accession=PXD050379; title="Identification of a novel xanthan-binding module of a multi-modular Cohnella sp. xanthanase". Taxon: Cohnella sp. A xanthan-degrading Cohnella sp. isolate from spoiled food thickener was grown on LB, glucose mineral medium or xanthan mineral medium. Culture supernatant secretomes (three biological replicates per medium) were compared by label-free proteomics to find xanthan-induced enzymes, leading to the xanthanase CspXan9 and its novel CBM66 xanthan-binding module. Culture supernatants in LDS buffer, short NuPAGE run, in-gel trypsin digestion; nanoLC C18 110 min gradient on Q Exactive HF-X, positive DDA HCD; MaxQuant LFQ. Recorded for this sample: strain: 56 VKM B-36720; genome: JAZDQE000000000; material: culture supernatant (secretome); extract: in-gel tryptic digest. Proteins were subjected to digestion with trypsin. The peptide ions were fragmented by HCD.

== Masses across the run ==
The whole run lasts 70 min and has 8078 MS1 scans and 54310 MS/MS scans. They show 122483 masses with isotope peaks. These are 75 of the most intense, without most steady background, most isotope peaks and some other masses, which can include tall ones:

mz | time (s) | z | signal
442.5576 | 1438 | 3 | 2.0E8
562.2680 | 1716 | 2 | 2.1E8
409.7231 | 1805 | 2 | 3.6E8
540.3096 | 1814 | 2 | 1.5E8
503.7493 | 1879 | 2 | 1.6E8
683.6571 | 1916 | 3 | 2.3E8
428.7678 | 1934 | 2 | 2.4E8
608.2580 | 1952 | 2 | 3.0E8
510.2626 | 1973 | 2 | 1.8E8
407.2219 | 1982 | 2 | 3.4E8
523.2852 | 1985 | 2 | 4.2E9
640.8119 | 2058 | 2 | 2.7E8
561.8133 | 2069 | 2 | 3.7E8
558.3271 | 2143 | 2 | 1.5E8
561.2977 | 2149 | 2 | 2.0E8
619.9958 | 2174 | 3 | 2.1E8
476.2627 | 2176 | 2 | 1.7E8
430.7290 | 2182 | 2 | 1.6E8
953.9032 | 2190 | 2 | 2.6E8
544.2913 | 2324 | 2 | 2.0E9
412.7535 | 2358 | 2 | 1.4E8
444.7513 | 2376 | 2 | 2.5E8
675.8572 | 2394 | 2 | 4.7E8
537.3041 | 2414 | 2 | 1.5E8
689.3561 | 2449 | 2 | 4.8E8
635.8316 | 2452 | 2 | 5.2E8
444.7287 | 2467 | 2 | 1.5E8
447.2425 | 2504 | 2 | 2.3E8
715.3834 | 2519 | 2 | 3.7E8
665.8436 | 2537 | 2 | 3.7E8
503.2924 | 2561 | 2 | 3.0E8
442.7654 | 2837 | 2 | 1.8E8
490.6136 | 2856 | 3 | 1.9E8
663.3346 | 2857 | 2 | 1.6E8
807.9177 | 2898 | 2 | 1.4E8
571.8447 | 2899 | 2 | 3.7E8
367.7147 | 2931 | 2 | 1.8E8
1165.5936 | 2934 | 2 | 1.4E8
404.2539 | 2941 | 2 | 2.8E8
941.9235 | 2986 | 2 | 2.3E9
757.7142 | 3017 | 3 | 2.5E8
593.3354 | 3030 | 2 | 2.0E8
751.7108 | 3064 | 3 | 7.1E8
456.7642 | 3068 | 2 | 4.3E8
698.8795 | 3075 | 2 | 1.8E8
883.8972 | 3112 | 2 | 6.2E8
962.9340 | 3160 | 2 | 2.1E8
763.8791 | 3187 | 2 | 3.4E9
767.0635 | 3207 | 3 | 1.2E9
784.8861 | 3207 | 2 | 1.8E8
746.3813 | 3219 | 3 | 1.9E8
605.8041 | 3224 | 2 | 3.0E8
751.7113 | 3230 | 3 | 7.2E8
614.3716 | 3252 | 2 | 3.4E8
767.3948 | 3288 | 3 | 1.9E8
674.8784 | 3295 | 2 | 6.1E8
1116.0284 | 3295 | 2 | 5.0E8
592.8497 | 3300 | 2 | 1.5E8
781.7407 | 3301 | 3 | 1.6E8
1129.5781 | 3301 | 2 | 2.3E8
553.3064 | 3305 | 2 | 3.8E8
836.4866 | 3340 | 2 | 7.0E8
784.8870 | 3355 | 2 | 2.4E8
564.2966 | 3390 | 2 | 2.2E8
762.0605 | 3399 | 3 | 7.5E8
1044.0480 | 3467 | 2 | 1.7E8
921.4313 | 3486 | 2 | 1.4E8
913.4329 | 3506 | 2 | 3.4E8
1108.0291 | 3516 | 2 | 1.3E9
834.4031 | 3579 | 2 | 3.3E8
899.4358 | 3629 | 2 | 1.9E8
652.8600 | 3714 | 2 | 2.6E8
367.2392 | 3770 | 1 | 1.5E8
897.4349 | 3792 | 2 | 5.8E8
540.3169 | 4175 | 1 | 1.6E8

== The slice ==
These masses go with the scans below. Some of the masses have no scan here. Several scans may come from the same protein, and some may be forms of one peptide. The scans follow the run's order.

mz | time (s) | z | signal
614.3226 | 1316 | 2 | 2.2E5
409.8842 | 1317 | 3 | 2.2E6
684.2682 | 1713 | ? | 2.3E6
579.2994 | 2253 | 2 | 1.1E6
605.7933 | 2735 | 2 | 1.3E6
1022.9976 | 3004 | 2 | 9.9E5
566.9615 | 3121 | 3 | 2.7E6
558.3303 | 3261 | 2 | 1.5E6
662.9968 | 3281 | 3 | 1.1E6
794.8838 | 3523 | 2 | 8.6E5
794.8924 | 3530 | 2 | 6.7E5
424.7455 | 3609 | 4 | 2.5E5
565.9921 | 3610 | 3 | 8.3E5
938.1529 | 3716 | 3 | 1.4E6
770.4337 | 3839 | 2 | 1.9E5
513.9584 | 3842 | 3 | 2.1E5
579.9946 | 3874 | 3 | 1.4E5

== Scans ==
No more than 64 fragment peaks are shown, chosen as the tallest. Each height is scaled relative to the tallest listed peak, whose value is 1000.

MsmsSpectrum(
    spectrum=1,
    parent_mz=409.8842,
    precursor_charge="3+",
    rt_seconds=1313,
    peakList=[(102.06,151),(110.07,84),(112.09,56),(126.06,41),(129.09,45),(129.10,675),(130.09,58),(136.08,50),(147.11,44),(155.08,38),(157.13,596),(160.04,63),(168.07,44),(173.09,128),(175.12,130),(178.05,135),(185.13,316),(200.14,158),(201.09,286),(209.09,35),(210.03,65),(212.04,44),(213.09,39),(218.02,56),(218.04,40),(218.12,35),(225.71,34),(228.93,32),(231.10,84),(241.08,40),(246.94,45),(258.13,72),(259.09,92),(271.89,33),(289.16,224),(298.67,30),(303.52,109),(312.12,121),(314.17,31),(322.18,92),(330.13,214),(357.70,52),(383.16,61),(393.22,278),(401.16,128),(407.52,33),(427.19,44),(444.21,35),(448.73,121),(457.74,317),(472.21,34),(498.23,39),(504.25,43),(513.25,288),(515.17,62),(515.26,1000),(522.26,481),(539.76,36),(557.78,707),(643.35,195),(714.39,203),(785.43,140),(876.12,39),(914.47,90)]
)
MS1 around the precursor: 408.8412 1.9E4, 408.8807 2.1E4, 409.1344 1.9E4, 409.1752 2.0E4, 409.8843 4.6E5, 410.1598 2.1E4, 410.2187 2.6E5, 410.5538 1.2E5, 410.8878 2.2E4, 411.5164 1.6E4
First choice: LAEEAAKPENR (99%)
Peak annotations:
- y4+, 515.26
- y10++, 557.78
- a2+, 157.13
- y9++, 522.26
- y8++, 457.74
- b2+, 185.13
- y9-H2O++, 513.25
- int(AE), 201.09
- y7++, 393.22
- y2+, 289.16
- int(AEE), 330.13
- y6+, 714.39
- y5+, 643.35
- int(AK), 200.14
- Imm-E, 102.06
- y7+, 785.43
- y1+, 175.12
- int(AE-CO), 173.09
- y8-H2O++, 448.73
- int(AEE-H2O), 312.12
- y5++, 322.18
- int(EE), 259.09
- y8+, 914.47
- int(EE-CO), 231.10
- y4++, 258.13
- Imm-R-NH3, 112.09
- y6++, 357.70
- int(EE-H2O), 241.08
- y4-NH3+, 498.23
- b3+, 314.17

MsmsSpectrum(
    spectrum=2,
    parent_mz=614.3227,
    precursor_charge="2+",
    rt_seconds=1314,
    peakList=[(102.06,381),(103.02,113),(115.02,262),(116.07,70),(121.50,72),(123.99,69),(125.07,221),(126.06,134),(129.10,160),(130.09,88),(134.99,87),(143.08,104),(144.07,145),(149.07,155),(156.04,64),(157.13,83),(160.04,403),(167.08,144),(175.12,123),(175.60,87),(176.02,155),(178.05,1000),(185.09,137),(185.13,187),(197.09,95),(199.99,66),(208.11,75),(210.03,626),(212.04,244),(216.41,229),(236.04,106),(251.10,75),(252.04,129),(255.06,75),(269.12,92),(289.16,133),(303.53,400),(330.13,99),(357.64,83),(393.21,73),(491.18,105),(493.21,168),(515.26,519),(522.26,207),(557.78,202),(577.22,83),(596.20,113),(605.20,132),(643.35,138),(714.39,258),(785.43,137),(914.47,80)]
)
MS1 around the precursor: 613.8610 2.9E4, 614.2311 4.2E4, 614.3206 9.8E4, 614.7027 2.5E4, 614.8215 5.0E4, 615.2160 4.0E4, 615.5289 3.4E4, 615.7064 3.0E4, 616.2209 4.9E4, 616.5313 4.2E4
The same neutral mass as scan 1, at another charge and at about the same time. Shared peaks include that scan's y4+, y5+, y6+, y7+, y7++, y8+, y9++ and y10++.
First choice: LAEEAAKPENR (99%)
Peak annotations:
- y4+, 515.26
- Imm-E, 102.06
- y6+, 714.39
- y9++, 522.26
- y10++, 557.78
- b2+, 185.13
- y5+, 643.35
- y7+, 785.43
- y2+, 289.16
- y1+, 175.12
- int(AEE), 330.13
- a2+, 157.13
- y8+, 914.47
- y7++, 393.21

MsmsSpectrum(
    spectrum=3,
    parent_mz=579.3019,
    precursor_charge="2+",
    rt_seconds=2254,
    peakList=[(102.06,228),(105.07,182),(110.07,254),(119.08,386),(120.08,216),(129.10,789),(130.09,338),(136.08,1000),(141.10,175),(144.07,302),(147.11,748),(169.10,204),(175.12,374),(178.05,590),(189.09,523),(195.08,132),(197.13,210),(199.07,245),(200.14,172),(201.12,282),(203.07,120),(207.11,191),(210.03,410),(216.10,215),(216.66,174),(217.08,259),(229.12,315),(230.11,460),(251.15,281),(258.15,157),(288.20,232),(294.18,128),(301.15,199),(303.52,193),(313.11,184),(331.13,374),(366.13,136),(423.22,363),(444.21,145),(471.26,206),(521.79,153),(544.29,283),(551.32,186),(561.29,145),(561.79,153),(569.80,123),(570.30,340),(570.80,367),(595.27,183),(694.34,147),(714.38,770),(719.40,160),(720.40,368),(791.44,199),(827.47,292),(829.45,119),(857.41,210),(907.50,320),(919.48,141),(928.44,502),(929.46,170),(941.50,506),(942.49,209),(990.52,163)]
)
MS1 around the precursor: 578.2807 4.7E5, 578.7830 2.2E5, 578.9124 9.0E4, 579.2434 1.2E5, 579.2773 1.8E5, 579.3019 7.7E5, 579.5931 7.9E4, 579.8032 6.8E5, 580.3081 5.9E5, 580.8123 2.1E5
First choice: DTNIYKFEK (90%)
Peak annotations:
- Imm-Y, 136.08
- y1-H2O+, 129.10
- y5+, 714.38
- y1+, 147.11
- a2+, 189.09
- y7+, 941.50
- b3+, 331.13
- p-H2O++ iso1, 570.80
- y3+, 423.22
- p-H2O++, 570.30
- y1-NH3+, 130.09
- y6+, 827.47
- b2+, 217.08
- b2-H2O+, 199.07
- Imm-E, 102.06
- Imm-F, 120.08
- y7++, 471.26
- y4+, 551.32
- b3-H2O+, 313.11
- y2-H2O+, 258.15
- y8++, 521.79
- b4+, 444.21

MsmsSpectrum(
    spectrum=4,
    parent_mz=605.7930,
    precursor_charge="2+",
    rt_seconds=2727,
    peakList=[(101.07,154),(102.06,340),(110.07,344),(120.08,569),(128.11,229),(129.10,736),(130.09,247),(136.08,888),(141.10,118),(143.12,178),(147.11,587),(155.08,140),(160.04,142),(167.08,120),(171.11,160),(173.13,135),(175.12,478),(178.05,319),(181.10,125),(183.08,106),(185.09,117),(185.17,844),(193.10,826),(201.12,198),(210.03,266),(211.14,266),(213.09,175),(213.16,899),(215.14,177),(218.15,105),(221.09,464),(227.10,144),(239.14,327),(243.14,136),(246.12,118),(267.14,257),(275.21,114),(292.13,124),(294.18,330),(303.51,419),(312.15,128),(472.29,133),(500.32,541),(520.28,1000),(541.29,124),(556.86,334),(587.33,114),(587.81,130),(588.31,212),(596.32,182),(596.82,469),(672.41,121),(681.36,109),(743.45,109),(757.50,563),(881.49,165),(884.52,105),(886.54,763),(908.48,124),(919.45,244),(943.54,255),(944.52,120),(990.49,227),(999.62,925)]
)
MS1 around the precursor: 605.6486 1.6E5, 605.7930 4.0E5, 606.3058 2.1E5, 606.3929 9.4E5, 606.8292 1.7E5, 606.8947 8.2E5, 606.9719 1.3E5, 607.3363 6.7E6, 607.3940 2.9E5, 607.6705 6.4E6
First choice: GYADNGIPEFK (98%)
Peak annotations:
- y4+, 520.28
- Imm-Y, 136.08
- a2+, 193.10
- y1-H2O+, 129.10
- y1+, 147.11
- Imm-F, 120.08
- b2+, 221.09
- Imm-E, 102.06
- y2+, 294.18
- y1-NH3+, 130.09
- y8+, 919.45
- y9+, 990.49
- b3+, 292.13

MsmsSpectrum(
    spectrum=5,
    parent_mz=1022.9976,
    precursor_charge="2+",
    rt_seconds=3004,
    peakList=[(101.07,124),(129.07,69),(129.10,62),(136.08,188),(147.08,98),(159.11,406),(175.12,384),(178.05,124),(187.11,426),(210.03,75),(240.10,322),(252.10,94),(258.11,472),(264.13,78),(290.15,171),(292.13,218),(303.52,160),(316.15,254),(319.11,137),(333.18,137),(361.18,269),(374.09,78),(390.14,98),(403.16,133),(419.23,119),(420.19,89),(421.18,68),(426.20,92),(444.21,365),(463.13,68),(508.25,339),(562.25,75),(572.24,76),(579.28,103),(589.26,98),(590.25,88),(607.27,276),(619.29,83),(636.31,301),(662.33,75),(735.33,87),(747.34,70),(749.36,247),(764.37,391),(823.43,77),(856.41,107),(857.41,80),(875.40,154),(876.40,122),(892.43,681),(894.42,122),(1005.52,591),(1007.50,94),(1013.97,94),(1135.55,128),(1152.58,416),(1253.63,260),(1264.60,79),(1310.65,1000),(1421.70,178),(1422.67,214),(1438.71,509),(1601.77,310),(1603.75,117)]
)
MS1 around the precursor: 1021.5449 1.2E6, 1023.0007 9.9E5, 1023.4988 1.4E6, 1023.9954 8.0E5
First choice: SVEQYQGTFIQQQFADR (99%)
Peak annotations:
- y11+, 1310.65
- y7+, 892.43
- y8+, 1005.52
- y12+, 1438.71
- int(EQ), 258.11
- b2+, 187.11
- y9+, 1152.58
- a2+, 159.11
- y6+, 764.37
- y1+, 175.12
- b4+, 444.21
- y4+, 508.25
- int(EQ-H2O), 240.10
- y13+, 1601.77
- y5+, 636.31
- b5+, 607.27
- y3+, 361.18
- y10+, 1253.63
- b3+, 316.15
- int(QY), 292.13
- Imm-Y, 136.08
- y12-NH3+, 1421.70
- y2+, 290.15
- b10-H2O+, 1135.55
- Imm-Q, 101.07
- y14-H2O++, 856.41
- a5+, 579.28
- b5-H2O+, 589.26
- b4-H2O+, 426.20
- int(QYQ), 420.19
- b5-NH3+, 590.25
- b6+, 735.33
- y5-NH3+, 619.29
- int(QY-CO), 264.13
- y6-NH3+, 747.34

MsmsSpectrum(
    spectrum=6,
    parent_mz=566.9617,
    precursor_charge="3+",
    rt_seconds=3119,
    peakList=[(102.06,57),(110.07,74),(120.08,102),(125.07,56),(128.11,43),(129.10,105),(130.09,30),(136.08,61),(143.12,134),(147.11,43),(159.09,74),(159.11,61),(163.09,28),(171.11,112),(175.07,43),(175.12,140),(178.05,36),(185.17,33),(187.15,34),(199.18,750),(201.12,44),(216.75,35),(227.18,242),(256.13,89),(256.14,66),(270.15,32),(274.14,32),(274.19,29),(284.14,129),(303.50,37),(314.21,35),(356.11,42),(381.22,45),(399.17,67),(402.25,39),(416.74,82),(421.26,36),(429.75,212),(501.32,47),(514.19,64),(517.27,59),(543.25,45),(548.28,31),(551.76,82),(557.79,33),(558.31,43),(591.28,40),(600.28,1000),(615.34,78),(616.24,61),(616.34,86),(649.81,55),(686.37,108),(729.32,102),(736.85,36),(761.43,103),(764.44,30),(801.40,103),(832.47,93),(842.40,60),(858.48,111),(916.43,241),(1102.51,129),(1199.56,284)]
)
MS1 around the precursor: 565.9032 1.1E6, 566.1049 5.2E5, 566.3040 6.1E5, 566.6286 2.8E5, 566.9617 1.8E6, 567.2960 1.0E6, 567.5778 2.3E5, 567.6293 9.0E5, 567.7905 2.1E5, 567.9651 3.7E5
First choice: LISSVPWDDAGHFVR (99%)
Peak annotations:
- y10++, 600.28
- a2+, 199.18
- y10+, 1199.56
- b2+, 227.18
- y8+, 916.43
- y1+, 175.12
- int(PW), 284.14
- y9+, 1102.51
- y6+, 686.37
- y7+, 801.40
- Imm-F, 120.08
- int(SSV-H2O), 256.13
- y9++, 551.76
- y5+, 615.34
- Imm-W, 159.09
- Imm-H, 110.07
- int(PWD), 399.17
- int(PW-CO), 256.14
- int(PWDD), 514.19
- y9-NH3++, 543.25
- int(IS), 201.12
- int(SS), 175.07
- y10-H2O++, 591.28
- y3+, 421.26
- y13++, 736.85
- b3+, 314.21
- int(SSV), 274.14
- y2+, 274.19
Probable second peptide in the scan: HGYEEILPPYIVNR (3+, m/z 567.30): y4+ 501.32, b5+ 616.24, b6+ 729.32, y6+ 761.43, b7+ 842.40, y7+ 858.48

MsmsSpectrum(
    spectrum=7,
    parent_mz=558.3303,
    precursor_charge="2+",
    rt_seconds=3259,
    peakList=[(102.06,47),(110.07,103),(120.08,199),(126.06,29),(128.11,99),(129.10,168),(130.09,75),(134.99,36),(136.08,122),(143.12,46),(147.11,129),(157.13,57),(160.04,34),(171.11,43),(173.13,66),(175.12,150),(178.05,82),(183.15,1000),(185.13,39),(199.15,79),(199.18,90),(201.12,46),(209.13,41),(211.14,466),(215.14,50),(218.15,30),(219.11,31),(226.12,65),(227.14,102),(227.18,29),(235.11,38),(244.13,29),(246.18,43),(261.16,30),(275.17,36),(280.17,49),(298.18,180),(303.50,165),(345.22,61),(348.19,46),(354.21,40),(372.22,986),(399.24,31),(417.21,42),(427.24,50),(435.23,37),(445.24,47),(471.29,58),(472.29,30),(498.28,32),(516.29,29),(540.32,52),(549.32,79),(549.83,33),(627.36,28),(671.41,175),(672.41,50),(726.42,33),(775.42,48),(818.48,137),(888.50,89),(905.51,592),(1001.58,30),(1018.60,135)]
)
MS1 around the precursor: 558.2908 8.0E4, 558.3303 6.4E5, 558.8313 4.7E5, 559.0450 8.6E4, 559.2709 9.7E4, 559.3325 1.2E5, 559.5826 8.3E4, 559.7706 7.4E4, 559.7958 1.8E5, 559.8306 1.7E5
First choice: PLSFLSVPGAK (99%)
Peak annotations:
- a2+, 183.15
- y4+, 372.22
- y9+, 905.51
- b2+, 211.14
- Imm-F, 120.08
- b3+, 298.18
- y7+, 671.41
- y1-H2O+, 129.10
- y8+, 818.48
- y10+, 1018.60
- y1+, 147.11
- p-H2O++, 549.32
- y1-NH3+, 130.09
- int(PGA), 226.12
- y5+, 471.29
- b5-H2O+, 540.32
- b4-H2O+, 427.24
- b3-H2O+, 280.17
- b4+, 445.24
- int(LSF), 348.19
- y2-NH3+, 201.12
- y4-H2O+, 354.21
- int(SF), 235.11
- int(SFLS), 435.23
- y3+, 275.17
- b7-H2O+, 726.42
- y10-NH3+, 1001.58
- int(FL), 261.16
- y2+, 218.15
- b6-H2O+, 627.36

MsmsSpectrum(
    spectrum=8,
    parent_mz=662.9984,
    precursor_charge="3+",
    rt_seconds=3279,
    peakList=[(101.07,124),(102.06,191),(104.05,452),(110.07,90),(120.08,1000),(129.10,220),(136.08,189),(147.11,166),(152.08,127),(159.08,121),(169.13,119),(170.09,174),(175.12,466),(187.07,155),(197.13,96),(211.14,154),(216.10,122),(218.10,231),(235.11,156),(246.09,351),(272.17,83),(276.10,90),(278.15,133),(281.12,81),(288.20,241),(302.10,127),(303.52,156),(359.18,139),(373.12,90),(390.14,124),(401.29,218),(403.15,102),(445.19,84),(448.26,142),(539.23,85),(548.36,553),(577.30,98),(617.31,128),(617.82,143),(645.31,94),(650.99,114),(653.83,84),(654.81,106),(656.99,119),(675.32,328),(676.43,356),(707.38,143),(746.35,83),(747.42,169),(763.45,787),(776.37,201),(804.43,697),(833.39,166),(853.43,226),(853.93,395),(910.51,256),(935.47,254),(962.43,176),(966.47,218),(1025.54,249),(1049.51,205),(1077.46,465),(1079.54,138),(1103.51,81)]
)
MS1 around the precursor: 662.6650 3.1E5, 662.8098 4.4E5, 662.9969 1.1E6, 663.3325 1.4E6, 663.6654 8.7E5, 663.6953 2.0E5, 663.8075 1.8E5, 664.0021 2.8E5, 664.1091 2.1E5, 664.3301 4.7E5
First choice: GGQRFETGEDFSQFLIR (99%)
Peak annotations:
- Imm-F, 120.08
- y6+, 763.45
- y4+, 548.36
- y1+, 175.12
- b10+, 1077.46
- b6+, 675.32
- y7+, 910.51
- y8+, 1025.54
- y2+, 288.20
- y3+, 401.29
- b7+, 776.37
- Imm-E, 102.06
- b9+, 962.43
- b8+, 833.39
- int(FS), 235.11
- int(GE), 187.07
- int(GED), 302.10
- Imm-Q, 101.07
- int(SQ), 216.10
- int(TG), 159.08
- p-H2O+++, 656.99
- int(TGED), 403.15
- b10++, 539.23

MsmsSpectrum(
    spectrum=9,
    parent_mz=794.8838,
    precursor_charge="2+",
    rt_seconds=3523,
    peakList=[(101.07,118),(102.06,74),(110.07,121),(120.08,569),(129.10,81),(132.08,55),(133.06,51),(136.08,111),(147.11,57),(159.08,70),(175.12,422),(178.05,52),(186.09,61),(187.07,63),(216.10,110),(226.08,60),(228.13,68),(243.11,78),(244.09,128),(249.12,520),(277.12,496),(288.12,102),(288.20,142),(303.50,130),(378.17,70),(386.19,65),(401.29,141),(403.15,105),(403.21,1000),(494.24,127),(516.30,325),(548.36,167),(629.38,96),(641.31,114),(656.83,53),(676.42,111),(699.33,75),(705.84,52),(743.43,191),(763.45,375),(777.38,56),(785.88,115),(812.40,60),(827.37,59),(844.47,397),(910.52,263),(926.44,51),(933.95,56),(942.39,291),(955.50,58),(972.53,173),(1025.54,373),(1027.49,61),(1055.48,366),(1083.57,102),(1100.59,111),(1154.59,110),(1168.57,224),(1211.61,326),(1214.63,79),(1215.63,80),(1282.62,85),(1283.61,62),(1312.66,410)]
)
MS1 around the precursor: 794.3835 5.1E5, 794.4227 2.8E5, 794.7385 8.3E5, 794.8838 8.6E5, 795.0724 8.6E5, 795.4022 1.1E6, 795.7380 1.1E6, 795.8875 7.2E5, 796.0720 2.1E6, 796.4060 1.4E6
Compared with scan 8, this peptide measures about 398.22 Da lighter. Shared peaks include scan 8's y1+, y2+, y3+, y4+, y6+, y7+ and y8+.
First choice: FETGEDFSQFLIR (90%)
Peak annotations:
- Imm-F, 120.08
- a2+, 249.12
- b2+, 277.12
- y1+, 175.12
- y11+, 1312.66
- y6+, 763.45
- y8+, 1025.54
- y10+, 1211.61
- y7+, 910.52
- y4+, 548.36
- y2+, 288.20
- y3+, 401.29
- Imm-Q, 101.07
- p-H2O++, 785.88
- y5+, 676.42
- int(SQ), 216.10
- y9+, 1154.59
- int(TGED), 403.15
- int(ETG), 288.12
- Imm-E, 102.06
- int(TG), 159.08
- b3+, 378.17
- int(GE), 187.07
- y11++, 656.83

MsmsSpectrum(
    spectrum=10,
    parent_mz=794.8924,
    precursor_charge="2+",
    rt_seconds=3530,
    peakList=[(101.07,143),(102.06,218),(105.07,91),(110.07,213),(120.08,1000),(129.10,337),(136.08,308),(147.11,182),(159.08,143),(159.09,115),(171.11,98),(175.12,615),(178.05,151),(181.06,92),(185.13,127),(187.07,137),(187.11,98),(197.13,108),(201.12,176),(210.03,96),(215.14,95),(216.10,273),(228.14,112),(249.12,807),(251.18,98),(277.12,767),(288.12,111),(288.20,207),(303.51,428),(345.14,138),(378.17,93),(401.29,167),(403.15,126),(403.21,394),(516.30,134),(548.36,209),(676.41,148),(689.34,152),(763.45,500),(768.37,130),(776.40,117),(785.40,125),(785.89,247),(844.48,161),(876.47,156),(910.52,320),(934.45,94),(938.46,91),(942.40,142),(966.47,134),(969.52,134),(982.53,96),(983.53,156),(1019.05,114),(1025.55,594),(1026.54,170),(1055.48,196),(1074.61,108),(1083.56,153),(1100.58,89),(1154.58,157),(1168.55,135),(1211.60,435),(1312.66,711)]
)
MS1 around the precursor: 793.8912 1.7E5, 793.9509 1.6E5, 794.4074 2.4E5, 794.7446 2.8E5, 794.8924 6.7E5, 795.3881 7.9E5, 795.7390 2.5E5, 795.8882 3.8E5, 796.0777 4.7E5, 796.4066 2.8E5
The same precursor as scan 9 and at about the same time. The peaks in common include that scan's y4+, y5+, y6+, y7+, y8+, y9+, y10+ and y11+.
First choice: FETGEDFSQFLIR (99%)
Peak annotations:
- Imm-F, 120.08
- a2+, 249.12
- b2+, 277.12
- y11+, 1312.66
- y1+, 175.12
- y8+, 1025.55
- y6+, 763.45
- y10+, 1211.60
- y7+, 910.52
- int(SQ), 216.10
- p-H2O++, 785.89
- Imm-E, 102.06
- y4+, 548.36
- y2+, 288.20
- y3+, 401.29
- y9+, 1154.58
- y5+, 676.41
- Imm-Q, 101.07
- int(TG), 159.08
- int(GE), 187.07
- int(ETG), 288.12
- b3+, 378.17

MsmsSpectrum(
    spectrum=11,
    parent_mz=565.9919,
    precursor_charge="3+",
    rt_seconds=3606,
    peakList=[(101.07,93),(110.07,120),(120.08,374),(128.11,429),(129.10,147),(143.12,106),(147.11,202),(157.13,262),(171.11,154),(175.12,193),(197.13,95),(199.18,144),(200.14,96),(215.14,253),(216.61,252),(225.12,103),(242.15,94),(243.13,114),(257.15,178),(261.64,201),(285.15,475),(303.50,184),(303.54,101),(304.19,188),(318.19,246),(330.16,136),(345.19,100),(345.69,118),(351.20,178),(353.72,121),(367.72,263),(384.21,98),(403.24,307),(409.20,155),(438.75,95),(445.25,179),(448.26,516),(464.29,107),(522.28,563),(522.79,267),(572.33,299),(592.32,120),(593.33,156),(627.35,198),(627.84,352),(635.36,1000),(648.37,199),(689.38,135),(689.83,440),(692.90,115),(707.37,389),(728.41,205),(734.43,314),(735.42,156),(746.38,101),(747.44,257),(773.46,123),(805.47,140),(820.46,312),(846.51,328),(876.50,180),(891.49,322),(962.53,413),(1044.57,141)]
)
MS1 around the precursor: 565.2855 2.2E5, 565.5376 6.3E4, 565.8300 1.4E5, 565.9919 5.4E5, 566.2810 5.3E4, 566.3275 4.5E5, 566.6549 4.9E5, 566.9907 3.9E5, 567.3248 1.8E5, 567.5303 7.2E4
First choice: RHDLLVAALNEIGFK (99%)
Peak annotations:
- b5+, 635.36
- b4+, 522.28
- y9+, 962.53
- y6+, 707.37
- Imm-F, 120.08
- y8+, 891.49
- b6+, 734.43
- y7+, 820.46
- b7++, 403.24
- y10-NH3++, 522.79
- b6++, 367.72
- int(EI-CO), 215.14
- b5++, 318.19
- y1+, 147.11
- b4++, 261.64
- b8+, 876.50
- y3+, 351.20
- y5+, 593.33
- b3+, 409.20
- int(VA), 171.11
- y1-H2O+, 129.10
- y10-NH3+, 1044.57
- b7+, 805.47
- Imm-H, 110.07
- b13-H2O++, 692.90
- int(EI), 243.13
- y4+, 464.29
- int(VA-CO), 143.12
- int(EI-H2O), 225.12
- y6-H2O++, 345.19
- b8++, 438.75
- int(VAA), 242.15

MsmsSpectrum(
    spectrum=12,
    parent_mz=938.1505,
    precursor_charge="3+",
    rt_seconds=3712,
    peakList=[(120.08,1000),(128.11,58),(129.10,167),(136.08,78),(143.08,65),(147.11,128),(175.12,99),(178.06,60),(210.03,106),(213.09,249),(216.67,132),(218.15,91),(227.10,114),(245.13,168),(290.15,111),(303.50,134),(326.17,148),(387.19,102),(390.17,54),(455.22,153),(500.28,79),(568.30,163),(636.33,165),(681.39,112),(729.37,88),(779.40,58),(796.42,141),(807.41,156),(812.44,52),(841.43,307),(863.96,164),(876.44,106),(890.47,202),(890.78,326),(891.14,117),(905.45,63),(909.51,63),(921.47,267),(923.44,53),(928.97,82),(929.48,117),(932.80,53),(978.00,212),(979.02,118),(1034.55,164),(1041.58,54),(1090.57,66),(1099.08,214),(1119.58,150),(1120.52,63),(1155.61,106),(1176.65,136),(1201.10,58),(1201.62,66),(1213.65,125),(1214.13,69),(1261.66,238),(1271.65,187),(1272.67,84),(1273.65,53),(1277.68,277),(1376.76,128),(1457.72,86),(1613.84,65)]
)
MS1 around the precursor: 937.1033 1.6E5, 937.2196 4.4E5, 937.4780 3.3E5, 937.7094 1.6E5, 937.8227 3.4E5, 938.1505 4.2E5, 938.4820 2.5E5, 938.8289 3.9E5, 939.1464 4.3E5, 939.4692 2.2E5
First choice: AAFPDIELIDLGVGEPDEKADDGIIAK via the M+1 peak (99%)
Peak annotations:
- Imm-F, 120.08
- y18++, 921.47
- int(PD), 213.09
- y24++, 1261.66
- y21++, 1099.08
- y19++, 978.00
- y12+, 1271.65
- int(FP), 245.13
- y1-H2O+, 129.10
- y12++, 636.33
- y20++, 1034.55
- y17++, 863.96
- int(PDIEL), 568.30
- y16++, 807.41
- int(PDIE), 455.22
- int(PDI), 326.17
- y1+, 147.11
- int(EP), 227.10
- int(PDIELI), 681.39
- b3+, 290.15
- y22++, 1155.61
- y2+, 218.15
- y14++, 729.37
- y14+, 1457.72
- y21-NH3++, 1090.57
- b2+, 143.08
- y10-H2O+, 1041.58

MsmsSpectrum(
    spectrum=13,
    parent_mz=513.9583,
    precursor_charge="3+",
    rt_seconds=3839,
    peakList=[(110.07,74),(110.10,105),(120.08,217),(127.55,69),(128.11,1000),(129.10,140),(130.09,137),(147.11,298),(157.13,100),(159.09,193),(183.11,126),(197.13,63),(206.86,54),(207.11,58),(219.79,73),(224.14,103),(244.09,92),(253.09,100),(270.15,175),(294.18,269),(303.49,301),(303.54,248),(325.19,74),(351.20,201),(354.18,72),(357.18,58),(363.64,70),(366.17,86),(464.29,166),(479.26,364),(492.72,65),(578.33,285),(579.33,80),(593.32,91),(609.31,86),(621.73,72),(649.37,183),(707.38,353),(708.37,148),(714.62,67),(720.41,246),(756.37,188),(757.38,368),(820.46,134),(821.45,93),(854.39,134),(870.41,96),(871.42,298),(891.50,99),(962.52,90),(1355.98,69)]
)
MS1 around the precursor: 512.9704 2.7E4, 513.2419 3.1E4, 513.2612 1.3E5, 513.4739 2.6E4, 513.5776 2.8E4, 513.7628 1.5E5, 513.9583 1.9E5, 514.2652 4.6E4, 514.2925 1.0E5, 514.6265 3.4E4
Compared with scan 11, the neutral mass is about 156.10 Da lighter. Shared peaks include that scan's y1+, y3+, y4+, y5+, y6+, y7+, y8+ and y9+. Moved by the same mass: scan 11's b3+ to 253.09 (b2+ here), b4+ to 366.17 (b3+ here), b5+ to 479.26 (b4+ here), b6+ to 578.33 (b5+ here), b7+ to 649.37 (b6+ here).
First choice: HDLLVAALNEIGFK (99%)
Peak annotations:
- b4+, 479.26
- y6+, 707.38
- y1+, 147.11
- b5+, 578.33
- y2+, 294.18
- b7+, 720.41
- Imm-F, 120.08
- y3+, 351.20
- b6+, 649.37
- y4+, 464.29
- y1-H2O+, 129.10
- y1-NH3+, 130.09
- y7+, 820.46
- b2+, 253.09
- y8+, 891.50
- int(NE), 244.09
- y5+, 593.32
- y9+, 962.52
- b3+, 366.17
- y11-NH3++, 579.33
- b6++, 325.19
- Imm-H, 110.07
- y6++, 354.18
- int(LNE), 357.18

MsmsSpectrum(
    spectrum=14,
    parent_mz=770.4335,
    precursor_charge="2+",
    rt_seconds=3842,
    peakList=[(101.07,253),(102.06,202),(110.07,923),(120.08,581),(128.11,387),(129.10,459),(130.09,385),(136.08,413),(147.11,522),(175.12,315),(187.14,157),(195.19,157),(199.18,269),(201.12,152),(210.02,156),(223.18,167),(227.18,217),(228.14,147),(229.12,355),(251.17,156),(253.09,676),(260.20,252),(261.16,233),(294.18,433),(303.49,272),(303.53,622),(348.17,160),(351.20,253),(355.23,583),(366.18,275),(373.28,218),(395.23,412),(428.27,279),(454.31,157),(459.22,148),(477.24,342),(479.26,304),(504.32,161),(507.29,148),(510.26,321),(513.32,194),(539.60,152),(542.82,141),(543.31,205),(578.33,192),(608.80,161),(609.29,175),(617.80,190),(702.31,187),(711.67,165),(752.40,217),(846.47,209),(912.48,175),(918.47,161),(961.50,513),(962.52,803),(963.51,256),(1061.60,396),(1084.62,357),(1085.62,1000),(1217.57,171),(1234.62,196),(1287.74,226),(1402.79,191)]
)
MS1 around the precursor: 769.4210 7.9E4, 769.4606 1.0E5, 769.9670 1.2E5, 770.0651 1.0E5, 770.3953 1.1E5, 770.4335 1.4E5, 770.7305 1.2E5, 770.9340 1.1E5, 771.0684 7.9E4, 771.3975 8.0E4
The same neutral mass as scan 13, in a different charge state and at about the same time. The peaks in common include that scan's b2+, b3+, b4+, b5+, y1+, y2+, y3+ and y9+.
First choice: HDLLVAALNEIGFK (99%)
Peak annotations:
- Imm-H, 110.07
- y9+, 962.52
- b2+, 253.09
- int(LVAA), 355.23
- Imm-F, 120.08
- y1+, 147.11
- y1-H2O+, 129.10
- y2+, 294.18
- y10+, 1061.60
- y1-NH3+, 130.09
- b4+, 479.26
- b3+, 366.18
- y3+, 351.20
- Imm-E, 102.06
- b5+, 578.33
- y13+, 1402.79
- b3-H2O+, 348.17

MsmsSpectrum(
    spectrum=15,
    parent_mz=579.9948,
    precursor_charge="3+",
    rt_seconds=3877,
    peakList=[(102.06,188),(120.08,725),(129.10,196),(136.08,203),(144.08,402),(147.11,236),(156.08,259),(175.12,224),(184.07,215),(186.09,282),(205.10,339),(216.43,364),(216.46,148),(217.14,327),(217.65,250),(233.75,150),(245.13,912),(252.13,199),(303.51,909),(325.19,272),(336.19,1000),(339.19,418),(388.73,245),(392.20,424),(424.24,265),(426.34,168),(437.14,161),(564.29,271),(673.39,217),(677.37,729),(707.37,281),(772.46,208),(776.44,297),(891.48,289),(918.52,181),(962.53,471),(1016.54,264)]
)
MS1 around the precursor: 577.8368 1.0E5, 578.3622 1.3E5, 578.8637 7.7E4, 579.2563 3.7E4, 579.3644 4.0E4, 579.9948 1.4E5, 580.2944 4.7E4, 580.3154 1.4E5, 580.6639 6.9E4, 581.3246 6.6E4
First choice: [Acetyl]-RHDLLVAALNEIGFK (30%)
Peak annotations:
- b5+, 677.37
- Imm-F, 120.08
- y9+, 962.53
- b5++, 339.19
- b6+, 776.44
- y8+, 891.48
- y6+, 707.37
- b4+, 564.29
- b7++, 424.24
- b6++, 388.73
- y1+, 147.11
- y1-H2O+, 129.10
- Imm-E, 102.06
- b8+, 918.52

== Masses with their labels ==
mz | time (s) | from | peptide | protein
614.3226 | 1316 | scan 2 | LAEEAAKPENR | Aminotransferase (A0ABT6TII2)
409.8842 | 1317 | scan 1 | LAEEAAKPENR | Aminotransferase (A0ABT6TII2)
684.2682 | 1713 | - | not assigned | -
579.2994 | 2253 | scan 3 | DTNIYKFEK | Aminotransferase (A0ABT6TII2)
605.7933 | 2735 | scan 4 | GYADNGIPEFK | Aminotransferase (A0ABT6TII2)
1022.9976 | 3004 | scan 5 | SVEQYQGTFIQQQFADR | Aminotransferase (A0ABT6TII2)
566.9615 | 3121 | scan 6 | LISSVPWDDAGHFVR | Aminotransferase (A0ABT6TII2)
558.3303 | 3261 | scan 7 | PLSFLSVPGAK | Aminotransferase (A0ABT6TII2)
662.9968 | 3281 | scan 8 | GGQRFETGEDFSQFLIR | Aminotransferase (A0ABT6TII2)
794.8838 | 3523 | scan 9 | FETGEDFSQFLIR | Aminotransferase (A0ABT6TII2)
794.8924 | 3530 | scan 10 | FETGEDFSQFLIR | Aminotransferase (A0ABT6TII2)
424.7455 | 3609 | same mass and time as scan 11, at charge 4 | RHDLLVAALNEIGFK | Aminotransferase (A0ABT6TII2)
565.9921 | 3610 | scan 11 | RHDLLVAALNEIGFK | Aminotransferase (A0ABT6TII2)
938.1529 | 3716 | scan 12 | AAFPDIELIDLGVGEPDEKADDGIIAK via the M+1 peak | Aminotransferase (A0ABT6TII2)
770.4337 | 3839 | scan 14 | HDLLVAALNEIGFK | Aminotransferase (A0ABT6TII2)
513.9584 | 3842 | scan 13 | HDLLVAALNEIGFK | Aminotransferase (A0ABT6TII2)
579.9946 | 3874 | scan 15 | [Acetyl]-RHDLLVAALNEIGFK (only a guess) | Aminotransferase (A0ABT6TII2), if the peptide is right

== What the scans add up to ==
- Scans 1, 2, 3, 4, 5, 6, 7, 8, 9, 10, 11, 12, 13 and 14: 11 peptides of Aminotransferase (KB449_16280, A0ABT6TII2, Cohnella hashimotonis). These scans cover residues 2-18, 27-35, 45-93, 237-247, 319-333, 353-369 and 372-386 of its 417 residues. Scan 15 may belong here too.